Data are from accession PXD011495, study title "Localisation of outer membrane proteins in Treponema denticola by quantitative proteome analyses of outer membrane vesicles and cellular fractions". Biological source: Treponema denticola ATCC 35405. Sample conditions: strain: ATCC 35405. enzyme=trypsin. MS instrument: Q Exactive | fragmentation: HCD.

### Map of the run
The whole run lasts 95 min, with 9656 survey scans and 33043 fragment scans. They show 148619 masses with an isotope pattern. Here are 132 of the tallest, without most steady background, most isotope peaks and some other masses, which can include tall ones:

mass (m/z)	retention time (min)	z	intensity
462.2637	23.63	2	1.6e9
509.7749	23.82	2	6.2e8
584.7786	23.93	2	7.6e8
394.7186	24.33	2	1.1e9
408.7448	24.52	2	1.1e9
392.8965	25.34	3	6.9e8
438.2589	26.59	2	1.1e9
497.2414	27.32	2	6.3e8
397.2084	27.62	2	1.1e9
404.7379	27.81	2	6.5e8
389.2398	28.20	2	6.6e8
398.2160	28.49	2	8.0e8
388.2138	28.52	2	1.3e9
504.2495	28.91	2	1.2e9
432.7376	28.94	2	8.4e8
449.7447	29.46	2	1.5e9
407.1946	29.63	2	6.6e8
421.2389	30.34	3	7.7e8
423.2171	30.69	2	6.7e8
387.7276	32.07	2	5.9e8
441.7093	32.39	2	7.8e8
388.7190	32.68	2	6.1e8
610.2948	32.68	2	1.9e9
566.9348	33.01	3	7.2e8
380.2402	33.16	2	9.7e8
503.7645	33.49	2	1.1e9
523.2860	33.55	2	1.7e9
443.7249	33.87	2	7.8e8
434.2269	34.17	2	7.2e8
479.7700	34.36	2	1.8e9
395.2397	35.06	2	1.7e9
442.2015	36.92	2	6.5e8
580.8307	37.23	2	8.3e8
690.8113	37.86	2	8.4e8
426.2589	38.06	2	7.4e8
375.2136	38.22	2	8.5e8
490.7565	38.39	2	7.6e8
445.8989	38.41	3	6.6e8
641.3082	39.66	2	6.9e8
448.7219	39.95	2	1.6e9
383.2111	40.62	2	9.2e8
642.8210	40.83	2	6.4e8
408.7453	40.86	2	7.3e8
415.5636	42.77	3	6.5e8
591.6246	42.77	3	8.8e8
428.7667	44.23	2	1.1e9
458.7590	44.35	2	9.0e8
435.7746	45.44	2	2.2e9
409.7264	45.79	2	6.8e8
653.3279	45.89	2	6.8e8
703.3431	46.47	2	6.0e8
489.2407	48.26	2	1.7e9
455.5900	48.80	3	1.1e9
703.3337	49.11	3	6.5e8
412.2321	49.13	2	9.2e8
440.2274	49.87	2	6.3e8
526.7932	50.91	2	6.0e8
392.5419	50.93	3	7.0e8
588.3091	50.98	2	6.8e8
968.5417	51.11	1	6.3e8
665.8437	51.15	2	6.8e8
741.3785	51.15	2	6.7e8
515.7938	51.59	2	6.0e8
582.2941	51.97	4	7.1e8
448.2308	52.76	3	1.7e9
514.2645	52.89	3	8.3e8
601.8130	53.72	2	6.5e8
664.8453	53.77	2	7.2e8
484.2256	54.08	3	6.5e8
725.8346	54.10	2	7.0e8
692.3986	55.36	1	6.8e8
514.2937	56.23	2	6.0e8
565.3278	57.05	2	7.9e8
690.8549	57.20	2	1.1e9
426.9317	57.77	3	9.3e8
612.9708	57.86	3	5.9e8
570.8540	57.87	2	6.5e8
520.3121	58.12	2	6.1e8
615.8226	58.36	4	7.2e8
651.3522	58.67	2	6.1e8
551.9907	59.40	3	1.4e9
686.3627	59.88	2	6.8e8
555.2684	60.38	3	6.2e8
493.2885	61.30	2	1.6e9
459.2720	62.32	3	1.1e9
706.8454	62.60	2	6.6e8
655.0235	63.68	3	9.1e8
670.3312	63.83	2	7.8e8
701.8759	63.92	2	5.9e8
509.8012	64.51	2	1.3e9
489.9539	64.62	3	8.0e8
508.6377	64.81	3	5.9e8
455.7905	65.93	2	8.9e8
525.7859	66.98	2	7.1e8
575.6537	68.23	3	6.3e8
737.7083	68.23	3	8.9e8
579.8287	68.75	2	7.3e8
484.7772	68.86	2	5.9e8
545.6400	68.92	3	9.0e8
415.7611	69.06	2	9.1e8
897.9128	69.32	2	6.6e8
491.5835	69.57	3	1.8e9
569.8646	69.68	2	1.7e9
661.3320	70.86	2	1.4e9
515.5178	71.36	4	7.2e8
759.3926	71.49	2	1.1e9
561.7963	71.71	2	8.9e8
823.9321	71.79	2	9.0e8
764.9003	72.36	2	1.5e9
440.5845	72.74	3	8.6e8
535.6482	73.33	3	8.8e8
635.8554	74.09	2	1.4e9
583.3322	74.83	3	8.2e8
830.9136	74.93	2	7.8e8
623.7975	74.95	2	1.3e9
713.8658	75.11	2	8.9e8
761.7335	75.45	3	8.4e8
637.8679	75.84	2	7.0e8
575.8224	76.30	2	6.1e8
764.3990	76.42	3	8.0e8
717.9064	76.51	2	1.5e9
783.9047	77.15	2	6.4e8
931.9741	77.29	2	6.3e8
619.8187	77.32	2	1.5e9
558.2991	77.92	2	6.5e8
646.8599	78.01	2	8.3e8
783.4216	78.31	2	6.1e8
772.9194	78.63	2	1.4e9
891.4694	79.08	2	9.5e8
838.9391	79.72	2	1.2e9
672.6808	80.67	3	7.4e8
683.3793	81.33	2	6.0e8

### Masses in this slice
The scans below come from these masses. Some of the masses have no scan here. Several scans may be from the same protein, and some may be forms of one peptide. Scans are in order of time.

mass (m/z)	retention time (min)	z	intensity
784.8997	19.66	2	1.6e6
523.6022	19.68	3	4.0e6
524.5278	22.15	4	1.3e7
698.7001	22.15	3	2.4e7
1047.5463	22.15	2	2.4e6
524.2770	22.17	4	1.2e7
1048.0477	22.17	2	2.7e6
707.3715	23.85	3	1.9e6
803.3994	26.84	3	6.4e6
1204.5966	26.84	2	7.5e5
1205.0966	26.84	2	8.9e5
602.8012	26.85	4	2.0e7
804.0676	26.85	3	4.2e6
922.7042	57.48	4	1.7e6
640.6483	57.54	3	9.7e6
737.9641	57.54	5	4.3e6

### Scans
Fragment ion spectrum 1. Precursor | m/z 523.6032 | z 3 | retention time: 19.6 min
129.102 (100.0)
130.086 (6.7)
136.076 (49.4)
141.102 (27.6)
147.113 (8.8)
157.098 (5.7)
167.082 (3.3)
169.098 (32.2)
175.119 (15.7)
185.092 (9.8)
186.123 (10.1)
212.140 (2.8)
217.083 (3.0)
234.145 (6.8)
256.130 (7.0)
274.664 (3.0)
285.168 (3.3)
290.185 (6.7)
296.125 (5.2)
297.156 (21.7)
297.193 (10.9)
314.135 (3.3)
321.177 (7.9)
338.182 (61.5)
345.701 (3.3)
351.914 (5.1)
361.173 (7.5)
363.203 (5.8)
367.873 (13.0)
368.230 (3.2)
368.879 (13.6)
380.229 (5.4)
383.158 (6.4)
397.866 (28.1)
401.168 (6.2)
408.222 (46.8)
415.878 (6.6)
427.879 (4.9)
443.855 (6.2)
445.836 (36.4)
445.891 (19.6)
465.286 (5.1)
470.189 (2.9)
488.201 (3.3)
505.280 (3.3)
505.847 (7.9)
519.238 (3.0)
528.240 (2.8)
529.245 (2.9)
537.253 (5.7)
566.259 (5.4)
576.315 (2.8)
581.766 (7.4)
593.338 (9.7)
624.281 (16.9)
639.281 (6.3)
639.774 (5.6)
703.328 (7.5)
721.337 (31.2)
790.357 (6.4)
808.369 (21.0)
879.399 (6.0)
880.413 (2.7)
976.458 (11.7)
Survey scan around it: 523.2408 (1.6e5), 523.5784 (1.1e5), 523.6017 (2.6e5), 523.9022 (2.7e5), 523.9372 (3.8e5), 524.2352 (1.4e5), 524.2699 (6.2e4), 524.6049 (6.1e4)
Sequence: PAKPAQPASPSESSSK
P(correct): 99%
Other contenders: none close
From: proton-translocating NAD(P)(+) transhydrogenase (pntB, Q73NG4)
Fragment ions: [(147.11, "y1"), (234.15, "y2"), (321.18, "y3"), (537.25, "y5"), (624.28, "y6"), (721.34, "y7"), (361.17, "y7++"), (808.37, "y8"), (879.40, "y9"), (976.46, "y10"), (169.10, "b2"), (297.19, "b3"), (465.29, "b5"), (593.34, "b6"), (345.70, "b7++"), (129.10, "y1-H2O"), (130.09, "y1-NH3"), (519.24, "y5-H2O"), (703.33, "y7-H2O"), (790.36, "y8-H2O"), (576.32, "b6-NH3"), (141.10, "a2"), (256.13, "int. PAS"), (296.13, "int. PSE-H2O"), (297.16, "int. PAQ"), (314.14, "int. PSE"), (368.23, "int. AKPA"), (401.17, "int. SPSE"), (488.20, "int. PSESS")]

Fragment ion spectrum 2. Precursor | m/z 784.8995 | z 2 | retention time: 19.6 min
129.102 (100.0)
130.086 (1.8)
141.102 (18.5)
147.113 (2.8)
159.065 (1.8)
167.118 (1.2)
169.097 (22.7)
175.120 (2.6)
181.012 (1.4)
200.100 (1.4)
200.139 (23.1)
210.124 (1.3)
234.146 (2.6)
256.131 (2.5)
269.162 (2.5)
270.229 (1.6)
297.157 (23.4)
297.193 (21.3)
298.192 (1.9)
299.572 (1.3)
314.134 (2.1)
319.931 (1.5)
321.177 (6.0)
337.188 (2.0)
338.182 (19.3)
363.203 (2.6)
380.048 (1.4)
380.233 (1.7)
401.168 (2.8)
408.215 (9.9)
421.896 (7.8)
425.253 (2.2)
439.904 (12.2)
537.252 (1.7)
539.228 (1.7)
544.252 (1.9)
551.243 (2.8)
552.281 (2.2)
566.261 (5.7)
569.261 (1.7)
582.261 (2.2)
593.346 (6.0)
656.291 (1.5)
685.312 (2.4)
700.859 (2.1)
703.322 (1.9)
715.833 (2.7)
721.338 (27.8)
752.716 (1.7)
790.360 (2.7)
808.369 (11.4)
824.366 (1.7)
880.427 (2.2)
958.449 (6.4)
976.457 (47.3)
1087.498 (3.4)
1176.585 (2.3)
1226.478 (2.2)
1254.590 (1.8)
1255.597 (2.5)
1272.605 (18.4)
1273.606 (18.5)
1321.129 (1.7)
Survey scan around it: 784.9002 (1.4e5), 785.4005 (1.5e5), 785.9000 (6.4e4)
The same neutral mass as scan 1, at another charge and at about the same time. The peaks in common include that scan's b6, y1, y2, y3, y5, y7, y8 and y10.
Sequence: PAKPAQPASPSESSSK
P(correct): 99%
Other contenders: none close
From: proton-translocating NAD(P)(+) transhydrogenase (pntB, Q73NG4)
Fragment ions: [(147.11, "y1"), (234.15, "y2"), (321.18, "y3"), (408.22, "y4"), (537.25, "y5"), (721.34, "y7"), (808.37, "y8"), (976.46, "y10"), (1272.61, "y13"), (700.86, "y14++"), (169.10, "b2"), (297.19, "b3"), (593.35, "b6"), (129.10, "y1-H2O"), (130.09, "y1-NH3"), (703.32, "y7-H2O"), (790.36, "y8-H2O"), (958.45, "y10-H2O"), (1087.50, "y11-NH3"), (544.25, "y11-NH3++"), (1254.59, "y13-H2O"), (1255.60, "y13-NH3"), (141.10, "a2"), (200.14, "int. AK"), (256.13, "int. PAS"), (297.16, "int. PAQ"), (314.13, "int. PSE"), (401.17, "int. SPSE"), (425.25, "int. KPAQ"), (552.28, "int. PAQPAS"), (569.26, "int. PASPSE"), (1273.61, "y13 iso1")]

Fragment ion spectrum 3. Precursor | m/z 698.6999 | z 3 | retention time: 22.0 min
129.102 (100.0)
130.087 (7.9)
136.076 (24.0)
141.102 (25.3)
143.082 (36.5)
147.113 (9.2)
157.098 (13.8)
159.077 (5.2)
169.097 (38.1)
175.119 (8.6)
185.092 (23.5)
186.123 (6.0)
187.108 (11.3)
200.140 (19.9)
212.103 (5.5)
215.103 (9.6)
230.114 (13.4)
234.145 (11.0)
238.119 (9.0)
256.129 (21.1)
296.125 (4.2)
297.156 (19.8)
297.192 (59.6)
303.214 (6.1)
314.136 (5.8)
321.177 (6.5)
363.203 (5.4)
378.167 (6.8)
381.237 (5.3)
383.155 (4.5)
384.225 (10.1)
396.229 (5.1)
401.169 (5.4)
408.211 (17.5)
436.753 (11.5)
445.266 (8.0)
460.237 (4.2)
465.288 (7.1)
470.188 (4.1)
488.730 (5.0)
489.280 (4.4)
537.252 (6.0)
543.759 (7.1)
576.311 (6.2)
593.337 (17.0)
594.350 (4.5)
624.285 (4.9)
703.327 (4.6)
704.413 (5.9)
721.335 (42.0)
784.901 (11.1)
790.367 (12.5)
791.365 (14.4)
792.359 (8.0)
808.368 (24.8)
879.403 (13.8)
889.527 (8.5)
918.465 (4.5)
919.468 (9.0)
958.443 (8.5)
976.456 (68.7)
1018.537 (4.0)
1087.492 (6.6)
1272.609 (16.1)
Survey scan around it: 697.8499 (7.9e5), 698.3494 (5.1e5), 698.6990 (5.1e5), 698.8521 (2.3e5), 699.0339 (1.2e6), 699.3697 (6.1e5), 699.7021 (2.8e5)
Relative to scan 1, the neutral mass is about 525.29 Da heavier. The peaks in common include scan 1's y2, y3, y5, y6, y7, y8, y9 and y10.
Sequence: AASPAKPAKPAQPASPSESSSK
P(correct): 99%
Other contenders: none close
From: proton-translocating NAD(P)(+) transhydrogenase (pntB, Q73NG4)
Fragment ions: [(147.11, "y1"), (234.15, "y2"), (321.18, "y3"), (408.21, "y4"), (537.25, "y5"), (624.29, "y6"), (721.34, "y7"), (808.37, "y8"), (879.40, "y9"), (976.46, "y10"), (488.73, "y10++"), (1272.61, "y13"), (784.90, "y16++"), (143.08, "b2"), (230.11, "b3"), (129.10, "y1-H2O"), (130.09, "y1-NH3"), (703.33, "y7-H2O"), (790.37, "y8-H2O"), (958.44, "y10-H2O"), (1087.49, "y11-NH3"), (543.76, "y11-H2O++"), (212.10, "b3-H2O"), (238.12, "int. ASP-H2O"), (256.13, "int. ASP"), (296.13, "int. PSE-H2O"), (297.16, "int. PAQ"), (297.19, "int. PAK"), (314.14, "int. PSE"), (384.23, "int. SPAK"), (401.17, "int. SPSE"), (593.34, "int. PAKPAQ")]

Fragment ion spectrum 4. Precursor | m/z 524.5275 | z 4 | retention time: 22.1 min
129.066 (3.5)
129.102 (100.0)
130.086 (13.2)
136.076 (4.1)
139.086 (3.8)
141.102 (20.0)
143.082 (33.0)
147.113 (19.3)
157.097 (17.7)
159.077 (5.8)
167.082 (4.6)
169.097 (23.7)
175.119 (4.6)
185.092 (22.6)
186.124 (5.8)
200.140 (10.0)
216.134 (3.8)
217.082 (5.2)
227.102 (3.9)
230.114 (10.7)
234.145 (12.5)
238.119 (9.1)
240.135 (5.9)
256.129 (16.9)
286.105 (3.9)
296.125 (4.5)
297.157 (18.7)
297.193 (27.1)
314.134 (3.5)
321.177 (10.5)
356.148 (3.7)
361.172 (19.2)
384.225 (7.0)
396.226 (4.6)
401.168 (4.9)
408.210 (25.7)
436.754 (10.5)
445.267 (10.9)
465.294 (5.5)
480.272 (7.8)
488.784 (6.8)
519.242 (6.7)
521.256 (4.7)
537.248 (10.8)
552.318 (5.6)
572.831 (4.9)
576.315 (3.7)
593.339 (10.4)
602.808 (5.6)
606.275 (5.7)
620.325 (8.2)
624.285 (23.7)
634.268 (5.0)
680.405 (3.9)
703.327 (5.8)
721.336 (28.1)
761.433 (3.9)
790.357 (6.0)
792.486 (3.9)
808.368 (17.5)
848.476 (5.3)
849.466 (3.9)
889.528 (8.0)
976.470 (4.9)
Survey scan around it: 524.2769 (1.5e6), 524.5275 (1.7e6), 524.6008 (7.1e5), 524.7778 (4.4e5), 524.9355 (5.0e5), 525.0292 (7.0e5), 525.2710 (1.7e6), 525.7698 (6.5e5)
Sequence: AASPAKPAKPAQPASPSESSSK as its M+1 isotope
P(correct): 99%
Other contenders: none close
From: proton-translocating NAD(P)(+) transhydrogenase (pntB, Q73NG4)
Fragment ions: [(147.11, "y1"), (234.15, "y2"), (321.18, "y3"), (408.21, "y4"), (537.25, "y5"), (624.29, "y6"), (721.34, "y7"), (361.17, "y7++"), (808.37, "y8"), (143.08, "b2"), (230.11, "b3"), (129.10, "y1-H2O"), (130.09, "y1-NH3"), (216.13, "y2-H2O"), (519.24, "y5-H2O"), (606.28, "y6-H2O"), (703.33, "y7-H2O"), (790.36, "y8-H2O"), (238.12, "int. ASP-H2O"), (256.13, "int. ASP"), (296.13, "int. PSE-H2O"), (297.16, "int. PAQ"), (297.19, "int. PAK"), (314.13, "int. PSE"), (384.23, "int. SPAK"), (401.17, "int. SPSE"), (593.34, "int. PAKPAQ")]

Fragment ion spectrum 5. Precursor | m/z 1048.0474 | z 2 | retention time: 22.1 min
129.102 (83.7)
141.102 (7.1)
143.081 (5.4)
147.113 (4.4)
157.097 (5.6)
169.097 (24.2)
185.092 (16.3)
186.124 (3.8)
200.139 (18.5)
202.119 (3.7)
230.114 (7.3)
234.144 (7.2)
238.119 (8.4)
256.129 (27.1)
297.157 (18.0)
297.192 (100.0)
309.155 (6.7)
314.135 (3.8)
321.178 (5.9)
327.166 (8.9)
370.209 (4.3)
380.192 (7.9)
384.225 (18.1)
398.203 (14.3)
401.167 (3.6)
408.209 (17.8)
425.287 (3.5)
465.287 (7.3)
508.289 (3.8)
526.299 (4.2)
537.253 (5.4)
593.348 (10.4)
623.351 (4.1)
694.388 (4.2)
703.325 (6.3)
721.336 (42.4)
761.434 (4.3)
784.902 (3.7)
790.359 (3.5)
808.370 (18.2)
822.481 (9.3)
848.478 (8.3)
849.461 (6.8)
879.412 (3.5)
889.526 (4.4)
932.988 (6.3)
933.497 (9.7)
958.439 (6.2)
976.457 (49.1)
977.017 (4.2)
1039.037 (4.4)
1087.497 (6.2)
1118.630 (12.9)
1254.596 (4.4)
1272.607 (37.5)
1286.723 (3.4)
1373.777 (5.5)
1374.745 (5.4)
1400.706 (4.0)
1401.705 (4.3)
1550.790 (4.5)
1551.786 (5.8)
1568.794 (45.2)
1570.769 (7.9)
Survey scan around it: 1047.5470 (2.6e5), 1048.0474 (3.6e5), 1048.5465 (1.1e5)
Sequence: AASPAKPAKPAQPASPSESSSK as its M+1 isotope
P(correct): 99%
Other contenders: none close
From: proton-translocating NAD(P)(+) transhydrogenase (pntB, Q73NG4)
Fragment ions: [(147.11, "y1"), (234.14, "y2"), (321.18, "y3"), (408.21, "y4"), (537.25, "y5"), (721.34, "y7"), (808.37, "y8"), (879.41, "y9"), (976.46, "y10"), (1272.61, "y13"), (1400.71, "y14"), (1568.79, "y16"), (784.90, "y16++"), (932.99, "y19++"), (143.08, "b2"), (230.11, "b3"), (327.17, "b4"), (398.20, "b5"), (526.30, "b6"), (623.35, "b7"), (694.39, "b8"), (822.48, "b9"), (1118.63, "b12"), (1286.72, "b14"), (129.10, "y1-H2O"), (703.33, "y7-H2O"), (790.36, "y8-H2O"), (958.44, "y10-H2O"), (1087.50, "y11-NH3"), (1254.60, "y13-H2O"), (1550.79, "y16-H2O"), (309.16, "b4-H2O"), (380.19, "b5-H2O"), (508.29, "b6-H2O"), (202.12, "a3"), (370.21, "a5"), (1039.04, "precursor-NH3++"), (141.10, "int. PA-CO"), (157.10, "int. SP-CO"), (169.10, "int. PA"), (185.09, "int. SP"), (200.14, "int. AK"), (238.12, "int. ASP-H2O"), (256.13, "int. ASP"), (297.16, "int. PAQ"), (297.19, "int. PAK"), (314.14, "int. PSE"), (384.23, "int. SPAK"), (401.17, "int. SPSE"), (425.29, "int. KPAK"), (933.50, "y19++ iso1"), (1401.71, "y14 iso1"), (1551.79, "y16-H2O iso1")]

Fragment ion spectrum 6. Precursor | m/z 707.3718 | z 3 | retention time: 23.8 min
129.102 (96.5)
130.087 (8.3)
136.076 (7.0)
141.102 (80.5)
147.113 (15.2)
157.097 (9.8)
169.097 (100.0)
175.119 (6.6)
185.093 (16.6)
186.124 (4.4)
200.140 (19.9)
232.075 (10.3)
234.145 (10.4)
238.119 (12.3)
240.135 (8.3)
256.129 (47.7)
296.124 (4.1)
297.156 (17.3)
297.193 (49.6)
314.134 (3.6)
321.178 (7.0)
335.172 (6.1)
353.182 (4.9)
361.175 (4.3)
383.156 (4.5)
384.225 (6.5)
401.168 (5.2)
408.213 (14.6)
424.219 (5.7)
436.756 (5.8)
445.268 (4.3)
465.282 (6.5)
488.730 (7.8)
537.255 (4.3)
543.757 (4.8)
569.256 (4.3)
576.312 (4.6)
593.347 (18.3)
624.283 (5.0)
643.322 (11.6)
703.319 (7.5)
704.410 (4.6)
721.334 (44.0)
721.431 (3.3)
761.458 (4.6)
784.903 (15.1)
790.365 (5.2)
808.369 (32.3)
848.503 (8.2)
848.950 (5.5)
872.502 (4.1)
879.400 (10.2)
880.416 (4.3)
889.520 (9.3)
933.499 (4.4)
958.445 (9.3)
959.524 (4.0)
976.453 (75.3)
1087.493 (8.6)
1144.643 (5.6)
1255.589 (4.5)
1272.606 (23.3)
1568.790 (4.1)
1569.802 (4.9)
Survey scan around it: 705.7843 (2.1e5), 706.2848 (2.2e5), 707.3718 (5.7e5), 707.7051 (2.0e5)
Compared with scan 3, the neutral mass is about 26.02 Da heavier. Shared peaks include that scan's y6, y7, y8, y9, y10, y10++, y13 and y16++. Moved by the same mass: scan 3's b2 to 169.10, b3 to 256.13.
Sequence: (+26)-AASPAKPAKPAQPASPSESSSK
P(correct): 90%
Other contenders: none close
From: proton-translocating NAD(P)(+) transhydrogenase (pntB, Q73NG4)
Fragment ions: [(147.11, "y1"), (234.15, "y2"), (321.18, "y3"), (408.21, "y4"), (537.26, "y5"), (624.28, "y6"), (721.33, "y7"), (361.18, "y7++"), (808.37, "y8"), (879.40, "y9"), (976.45, "y10"), (488.73, "y10++"), (1272.61, "y13"), (1568.79, "y16"), (784.90, "y16++"), (848.95, "y17++"), (169.10, "b2"), (256.13, "b3"), (353.18, "b4"), (424.22, "b5"), (848.50, "b9"), (1144.64, "b12"), (129.10, "y1-H2O"), (130.09, "y1-NH3"), (703.32, "y7-H2O"), (790.37, "y8-H2O"), (958.45, "y10-H2O"), (1087.49, "y11-NH3"), (543.76, "y11-H2O++"), (1255.59, "y13-NH3"), (238.12, "b3-H2O"), (335.17, "b4-H2O"), (141.10, "a2"), (157.10, "int. SP-CO"), (185.09, "int. SP"), (200.14, "int. AK"), (296.12, "int. PSE-H2O"), (297.16, "int. PAQ"), (297.19, "int. PAK"), (314.13, "int. PSE"), (384.23, "int. SPAK"), (401.17, "int. SPSE"), (465.28, "int. PAKPA"), (569.26, "int. PASPSE"), (1569.80, "y16 iso1")]

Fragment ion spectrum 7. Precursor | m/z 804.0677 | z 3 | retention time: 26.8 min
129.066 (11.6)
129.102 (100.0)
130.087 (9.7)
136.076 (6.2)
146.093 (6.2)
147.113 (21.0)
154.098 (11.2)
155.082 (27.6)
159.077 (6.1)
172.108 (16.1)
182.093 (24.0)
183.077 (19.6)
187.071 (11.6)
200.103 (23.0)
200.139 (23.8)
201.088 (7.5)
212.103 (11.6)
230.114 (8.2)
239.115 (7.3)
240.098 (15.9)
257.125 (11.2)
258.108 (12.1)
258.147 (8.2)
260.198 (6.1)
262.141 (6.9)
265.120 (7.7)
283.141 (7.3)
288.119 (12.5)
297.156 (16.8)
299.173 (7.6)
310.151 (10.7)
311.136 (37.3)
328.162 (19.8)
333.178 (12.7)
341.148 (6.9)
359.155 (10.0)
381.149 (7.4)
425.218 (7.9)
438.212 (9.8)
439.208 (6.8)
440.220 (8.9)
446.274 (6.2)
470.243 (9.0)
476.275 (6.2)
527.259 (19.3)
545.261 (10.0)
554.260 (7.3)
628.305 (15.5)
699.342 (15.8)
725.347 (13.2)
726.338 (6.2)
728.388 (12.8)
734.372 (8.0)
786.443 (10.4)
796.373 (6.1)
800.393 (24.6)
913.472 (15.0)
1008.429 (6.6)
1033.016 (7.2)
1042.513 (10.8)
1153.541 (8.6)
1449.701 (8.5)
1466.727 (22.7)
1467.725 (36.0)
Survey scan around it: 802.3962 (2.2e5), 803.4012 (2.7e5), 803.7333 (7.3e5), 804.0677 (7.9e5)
Sequence: QAQQTGEAKPAQQELTATGHADK as its M+2 isotope
P(correct): 99%
Other contenders: none close
From: proton-translocating NAD(P)(+) transhydrogenase (pntB, Q73NG4)
Fragment ions: [(147.11, "y1"), (262.14, "y2"), (333.18, "y3"), (470.24, "y4"), (527.26, "y5"), (628.31, "y6"), (699.34, "y7"), (800.39, "y8"), (913.47, "y9"), (1042.51, "y10"), (1466.73, "y14"), (200.10, "b2"), (328.16, "b3"), (129.10, "y1-H2O"), (130.09, "y1-NH3"), (1153.54, "y11-NH3"), (1449.70, "y14-NH3"), (725.35, "y14-NH3++"), (182.09, "b2-H2O"), (183.08, "b2-NH3"), (310.15, "b3-H2O"), (311.14, "b3-NH3"), (438.21, "b4-H2O"), (172.11, "a2"), (159.08, "int. TG"), (187.07, "int. GE"), (200.14, "int. AK"), (201.09, "int. EA"), (212.10, "int. QT-H2O"), (230.11, "int. QT"), (240.10, "int. QE-H2O"), (257.13, "int. QQ"), (258.11, "int. QE"), (288.12, "int. TGE"), (297.16, "int. PAQ"), (359.16, "int. TGEA"), (381.15, "int. GHAD"), (425.22, "int. PAQQ"), (554.26, "int. PAQQE"), (1467.73, "y14 iso1")]

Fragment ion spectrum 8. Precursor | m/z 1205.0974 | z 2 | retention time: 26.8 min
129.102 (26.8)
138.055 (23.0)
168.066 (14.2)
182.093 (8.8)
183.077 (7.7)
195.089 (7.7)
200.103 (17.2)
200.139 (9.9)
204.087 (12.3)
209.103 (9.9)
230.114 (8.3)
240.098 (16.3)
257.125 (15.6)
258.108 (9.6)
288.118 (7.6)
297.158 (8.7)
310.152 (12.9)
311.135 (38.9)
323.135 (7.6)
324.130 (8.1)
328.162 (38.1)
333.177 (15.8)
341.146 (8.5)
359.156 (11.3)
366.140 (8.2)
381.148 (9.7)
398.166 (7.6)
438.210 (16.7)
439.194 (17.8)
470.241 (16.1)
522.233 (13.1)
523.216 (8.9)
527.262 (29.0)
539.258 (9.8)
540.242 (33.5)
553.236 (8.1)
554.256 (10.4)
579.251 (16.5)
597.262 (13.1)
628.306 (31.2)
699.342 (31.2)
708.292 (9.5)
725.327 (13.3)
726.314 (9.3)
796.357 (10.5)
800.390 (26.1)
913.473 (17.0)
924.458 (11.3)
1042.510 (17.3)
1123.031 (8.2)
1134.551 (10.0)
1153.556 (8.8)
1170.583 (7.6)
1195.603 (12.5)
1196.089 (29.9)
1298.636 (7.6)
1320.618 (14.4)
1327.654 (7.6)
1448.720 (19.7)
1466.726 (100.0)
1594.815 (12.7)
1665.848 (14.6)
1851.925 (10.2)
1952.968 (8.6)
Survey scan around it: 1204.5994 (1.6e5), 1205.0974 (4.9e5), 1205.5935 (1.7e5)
Sequence: QAQQTGEAKPAQQELTATGHADK as its M+1 isotope
P(correct): 99%
Other contenders: none close
From: proton-translocating NAD(P)(+) transhydrogenase (pntB, Q73NG4)
Fragment ions: [(333.18, "y3"), (470.24, "y4"), (527.26, "y5"), (628.31, "y6"), (699.34, "y7"), (800.39, "y8"), (913.47, "y9"), (1042.51, "y10"), (1170.58, "y11"), (1298.64, "y12"), (1466.73, "y14"), (1594.82, "y15"), (1665.85, "y16"), (1851.93, "y18"), (1952.97, "y19"), (200.10, "b2"), (328.16, "b3"), (129.10, "y1-H2O"), (1153.56, "y11-NH3"), (1448.72, "y14-H2O"), (182.09, "b2-H2O"), (183.08, "b2-NH3"), (310.15, "b3-H2O"), (311.14, "b3-NH3"), (438.21, "b4-H2O"), (439.19, "b4-NH3"), (539.26, "b5-H2O"), (540.24, "b5-NH3"), (597.26, "b6-NH3"), (725.33, "b7-H2O"), (796.36, "b8-H2O"), (924.46, "b9-H2O"), (1123.03, "b22-NH3++"), (1196.09, "precursor-NH3++"), (195.09, "int. GH"), (200.14, "int. AK"), (209.10, "int. HA"), (230.11, "int. QT"), (240.10, "int. QE-H2O"), (257.13, "int. QQ"), (258.11, "int. QE"), (288.12, "int. TGE"), (297.16, "int. PAQ"), (324.13, "int. HAD"), (359.16, "int. TGEA"), (554.26, "int. PAQQE")]

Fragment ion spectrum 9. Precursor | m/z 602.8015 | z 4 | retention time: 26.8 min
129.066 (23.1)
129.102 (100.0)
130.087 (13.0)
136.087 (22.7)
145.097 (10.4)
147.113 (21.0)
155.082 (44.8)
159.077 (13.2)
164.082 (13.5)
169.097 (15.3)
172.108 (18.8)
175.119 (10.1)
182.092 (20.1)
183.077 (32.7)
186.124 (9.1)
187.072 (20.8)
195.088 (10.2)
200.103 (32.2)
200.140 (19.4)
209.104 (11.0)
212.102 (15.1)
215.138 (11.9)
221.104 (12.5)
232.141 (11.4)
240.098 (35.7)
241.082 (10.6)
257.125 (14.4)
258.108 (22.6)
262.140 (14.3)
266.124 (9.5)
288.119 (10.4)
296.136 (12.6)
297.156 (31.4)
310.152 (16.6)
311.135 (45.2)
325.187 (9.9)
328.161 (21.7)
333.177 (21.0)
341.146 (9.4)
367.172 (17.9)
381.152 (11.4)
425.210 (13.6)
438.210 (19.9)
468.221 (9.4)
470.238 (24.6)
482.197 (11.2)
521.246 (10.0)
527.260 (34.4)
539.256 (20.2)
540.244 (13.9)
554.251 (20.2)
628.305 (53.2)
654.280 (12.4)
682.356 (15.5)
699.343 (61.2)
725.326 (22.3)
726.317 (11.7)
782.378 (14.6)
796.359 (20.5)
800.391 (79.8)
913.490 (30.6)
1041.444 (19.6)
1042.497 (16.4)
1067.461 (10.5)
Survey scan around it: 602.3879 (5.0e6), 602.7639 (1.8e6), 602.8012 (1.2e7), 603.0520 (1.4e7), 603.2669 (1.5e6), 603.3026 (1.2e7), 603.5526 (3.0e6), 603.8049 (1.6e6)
Sequence: QAQQTGEAKPAQQELTATGHADK
P(correct): 99%
Other contenders: none close
From: proton-translocating NAD(P)(+) transhydrogenase (pntB, Q73NG4)
Fragment ions: [(147.11, "y1"), (262.14, "y2"), (333.18, "y3"), (470.24, "y4"), (527.26, "y5"), (628.31, "y6"), (699.34, "y7"), (800.39, "y8"), (200.10, "b2"), (328.16, "b3"), (129.10, "y1-H2O"), (130.09, "y1-NH3"), (782.38, "y8-H2O"), (182.09, "b2-H2O"), (183.08, "b2-NH3"), (310.15, "b3-H2O"), (311.14, "b3-NH3"), (438.21, "b4-H2O"), (539.26, "b5-H2O"), (540.24, "b5-NH3"), (725.33, "b7-H2O"), (796.36, "b8-H2O"), (172.11, "a2"), (159.08, "int. TG"), (169.10, "int. PA"), (187.07, "int. GE"), (195.09, "int. GH"), (200.14, "int. AK"), (209.10, "int. HA"), (215.14, "int. LT"), (240.10, "int. QE-H2O"), (257.13, "int. QQ"), (258.11, "int. QE"), (266.12, "int. GHA"), (288.12, "int. TGE"), (296.14, "int. TGH"), (297.16, "int. PAQ"), (367.17, "int. ATGH"), (381.15, "int. GHAD")]

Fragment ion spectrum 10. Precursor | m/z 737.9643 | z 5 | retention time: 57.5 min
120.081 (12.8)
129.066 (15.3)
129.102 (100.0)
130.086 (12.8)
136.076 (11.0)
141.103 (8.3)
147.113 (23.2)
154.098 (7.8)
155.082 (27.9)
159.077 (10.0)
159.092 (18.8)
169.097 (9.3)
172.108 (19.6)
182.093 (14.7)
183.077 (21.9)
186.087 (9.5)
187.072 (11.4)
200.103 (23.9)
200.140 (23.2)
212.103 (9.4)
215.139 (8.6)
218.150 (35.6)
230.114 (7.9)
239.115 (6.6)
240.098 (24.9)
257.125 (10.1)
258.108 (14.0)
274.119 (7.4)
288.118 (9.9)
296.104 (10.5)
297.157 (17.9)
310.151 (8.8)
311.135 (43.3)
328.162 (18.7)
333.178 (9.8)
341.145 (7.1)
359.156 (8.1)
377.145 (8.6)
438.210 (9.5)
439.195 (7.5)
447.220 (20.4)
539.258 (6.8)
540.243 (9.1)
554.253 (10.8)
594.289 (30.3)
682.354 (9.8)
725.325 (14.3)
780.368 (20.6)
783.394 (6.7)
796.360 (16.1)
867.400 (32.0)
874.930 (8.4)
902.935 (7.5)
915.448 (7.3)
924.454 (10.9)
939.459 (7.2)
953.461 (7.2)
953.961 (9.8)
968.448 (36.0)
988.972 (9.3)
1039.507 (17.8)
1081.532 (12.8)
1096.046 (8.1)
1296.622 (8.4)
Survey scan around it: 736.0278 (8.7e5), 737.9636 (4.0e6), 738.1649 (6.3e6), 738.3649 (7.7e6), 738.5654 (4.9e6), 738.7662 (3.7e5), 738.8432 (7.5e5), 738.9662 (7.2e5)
Compared with scan 9, this peptide measures about 1277.61 Da heavier. Recurring here: scan 9's b2, b3 and y1.
Sequence: QAQQTGEAKPAQQELTATGHADKSQLTSWFNDAK
P(correct): 99%
Other contenders: none close
From: proton-translocating NAD(P)(+) transhydrogenase (pntB, Q73NG4)
Fragment ions: [(147.11, "y1"), (218.15, "y2"), (333.18, "y3"), (447.22, "y4"), (594.29, "y5"), (780.37, "y6"), (867.40, "y7"), (968.45, "y8"), (1081.53, "y9"), (1296.62, "y11"), (902.94, "y16++"), (953.46, "y17++"), (988.97, "y18++"), (1096.05, "y20++"), (915.45, "y25+++"), (200.10, "b2"), (328.16, "b3"), (129.10, "y1-H2O"), (130.09, "y1-NH3"), (200.14, "y2-H2O"), (182.09, "b2-H2O"), (183.08, "b2-NH3"), (310.15, "b3-H2O"), (311.14, "b3-NH3"), (438.21, "b4-H2O"), (439.20, "b4-NH3"), (539.26, "b5-H2O"), (540.24, "b5-NH3"), (725.33, "b7-H2O"), (796.36, "b8-H2O"), (924.45, "b9-H2O"), (172.11, "a2"), (141.10, "int. PA-CO"), (159.08, "int. TG"), (169.10, "int. PA"), (187.07, "int. GE"), (212.10, "int. QT-H2O"), (215.14, "int. LT"), (230.11, "int. QT"), (240.10, "int. QE-H2O"), (257.13, "int. QQ"), (258.11, "int. QE"), (274.12, "int. SW"), (288.12, "int. TGE"), (297.16, "int. PAQ"), (359.16, "int. TGEA"), (377.15, "int. FND"), (554.25, "int. PAQQE"), (120.08, "immonium F"), (159.09, "immonium W"), (953.96, "y17++ iso1")]

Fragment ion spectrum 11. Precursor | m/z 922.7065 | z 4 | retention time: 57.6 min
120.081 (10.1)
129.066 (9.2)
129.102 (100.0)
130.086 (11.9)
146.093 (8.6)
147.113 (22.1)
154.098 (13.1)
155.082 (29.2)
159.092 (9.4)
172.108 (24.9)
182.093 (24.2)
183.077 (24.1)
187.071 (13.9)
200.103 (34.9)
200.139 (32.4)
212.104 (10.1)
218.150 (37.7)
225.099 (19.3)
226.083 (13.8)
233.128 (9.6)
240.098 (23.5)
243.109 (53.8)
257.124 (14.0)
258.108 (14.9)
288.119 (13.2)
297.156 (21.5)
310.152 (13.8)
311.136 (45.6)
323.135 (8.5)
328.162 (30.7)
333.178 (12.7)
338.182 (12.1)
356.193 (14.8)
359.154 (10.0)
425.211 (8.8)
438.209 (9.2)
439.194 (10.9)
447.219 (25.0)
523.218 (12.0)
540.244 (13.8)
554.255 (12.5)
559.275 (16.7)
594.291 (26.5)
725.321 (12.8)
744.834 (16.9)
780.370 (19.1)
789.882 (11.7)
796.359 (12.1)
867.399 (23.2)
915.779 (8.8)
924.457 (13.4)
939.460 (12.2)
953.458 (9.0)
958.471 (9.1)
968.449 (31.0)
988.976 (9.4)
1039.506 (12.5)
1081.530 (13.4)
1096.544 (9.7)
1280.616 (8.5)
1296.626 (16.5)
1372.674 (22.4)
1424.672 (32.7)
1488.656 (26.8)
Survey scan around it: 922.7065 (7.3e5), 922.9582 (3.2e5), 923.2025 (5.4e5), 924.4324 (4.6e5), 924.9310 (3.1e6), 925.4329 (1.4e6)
Sequence: QAQQTGEAKPAQQELTATGHADKSQLTSWFNDAK as its M+2 isotope
P(correct): 90%
Other contenders: none close
From: proton-translocating NAD(P)(+) transhydrogenase (pntB, Q73NG4)
Fragment ions: [(147.11, "y1"), (218.15, "y2"), (333.18, "y3"), (447.22, "y4"), (594.29, "y5"), (780.37, "y6"), (867.40, "y7"), (968.45, "y8"), (1081.53, "y9"), (1296.63, "y11"), (953.46, "y17++"), (988.98, "y18++"), (1372.67, "y25++"), (200.10, "b2"), (328.16, "b3"), (1039.51, "b10"), (129.10, "y1-H2O"), (130.09, "y1-NH3"), (200.14, "y2-H2O"), (182.09, "b2-H2O"), (183.08, "b2-NH3"), (310.15, "b3-H2O"), (311.14, "b3-NH3"), (438.21, "b4-H2O"), (439.19, "b4-NH3"), (540.24, "b5-NH3"), (725.32, "b7-H2O"), (796.36, "b8-H2O"), (924.46, "b9-H2O"), (172.11, "a2"), (187.07, "int. GE"), (240.10, "int. QE-H2O"), (257.12, "int. QQ"), (258.11, "int. QE"), (288.12, "int. TGE"), (297.16, "int. PAQ"), (359.15, "int. TGEA"), (425.21, "int. PAQQ"), (554.26, "int. PAQQE"), (120.08, "immonium F"), (159.09, "immonium W")]

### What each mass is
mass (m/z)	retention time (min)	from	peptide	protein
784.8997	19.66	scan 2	PAKPAQPASPSESSSK	pntB
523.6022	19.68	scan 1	PAKPAQPASPSESSSK	pntB
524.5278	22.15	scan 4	AASPAKPAKPAQPASPSESSSK as its M+1 isotope	pntB
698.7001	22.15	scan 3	AASPAKPAKPAQPASPSESSSK	pntB
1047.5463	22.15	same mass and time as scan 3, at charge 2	AASPAKPAKPAQPASPSESSSK	pntB
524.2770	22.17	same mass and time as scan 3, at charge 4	AASPAKPAKPAQPASPSESSSK	pntB
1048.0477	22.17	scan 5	AASPAKPAKPAQPASPSESSSK as its M+1 isotope	pntB
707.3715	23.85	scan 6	(+26)-AASPAKPAKPAQPASPSESSSK	pntB
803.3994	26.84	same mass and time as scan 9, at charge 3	QAQQTGEAKPAQQELTATGHADK	pntB
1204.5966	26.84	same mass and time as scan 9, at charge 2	QAQQTGEAKPAQQELTATGHADK	pntB
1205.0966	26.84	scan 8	QAQQTGEAKPAQQELTATGHADK as its M+1 isotope	pntB
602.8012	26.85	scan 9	QAQQTGEAKPAQQELTATGHADK	pntB
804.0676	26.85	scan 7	QAQQTGEAKPAQQELTATGHADK as its M+2 isotope	pntB
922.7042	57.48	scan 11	QAQQTGEAKPAQQELTATGHADKSQLTSWFNDAK as its M+2 isotope	pntB
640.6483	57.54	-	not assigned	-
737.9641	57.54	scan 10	QAQQTGEAKPAQQELTATGHADKSQLTSWFNDAK	pntB

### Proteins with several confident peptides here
- Scans 1, 2, 3, 4, 5, 6, 7, 8, 9, 10 and 11: 4 peptides of proton-translocating NAD(P)(+) transhydrogenase (pntB, Q73NG4). These scans cover residues 269-290 and 296-329 of its 682 residues.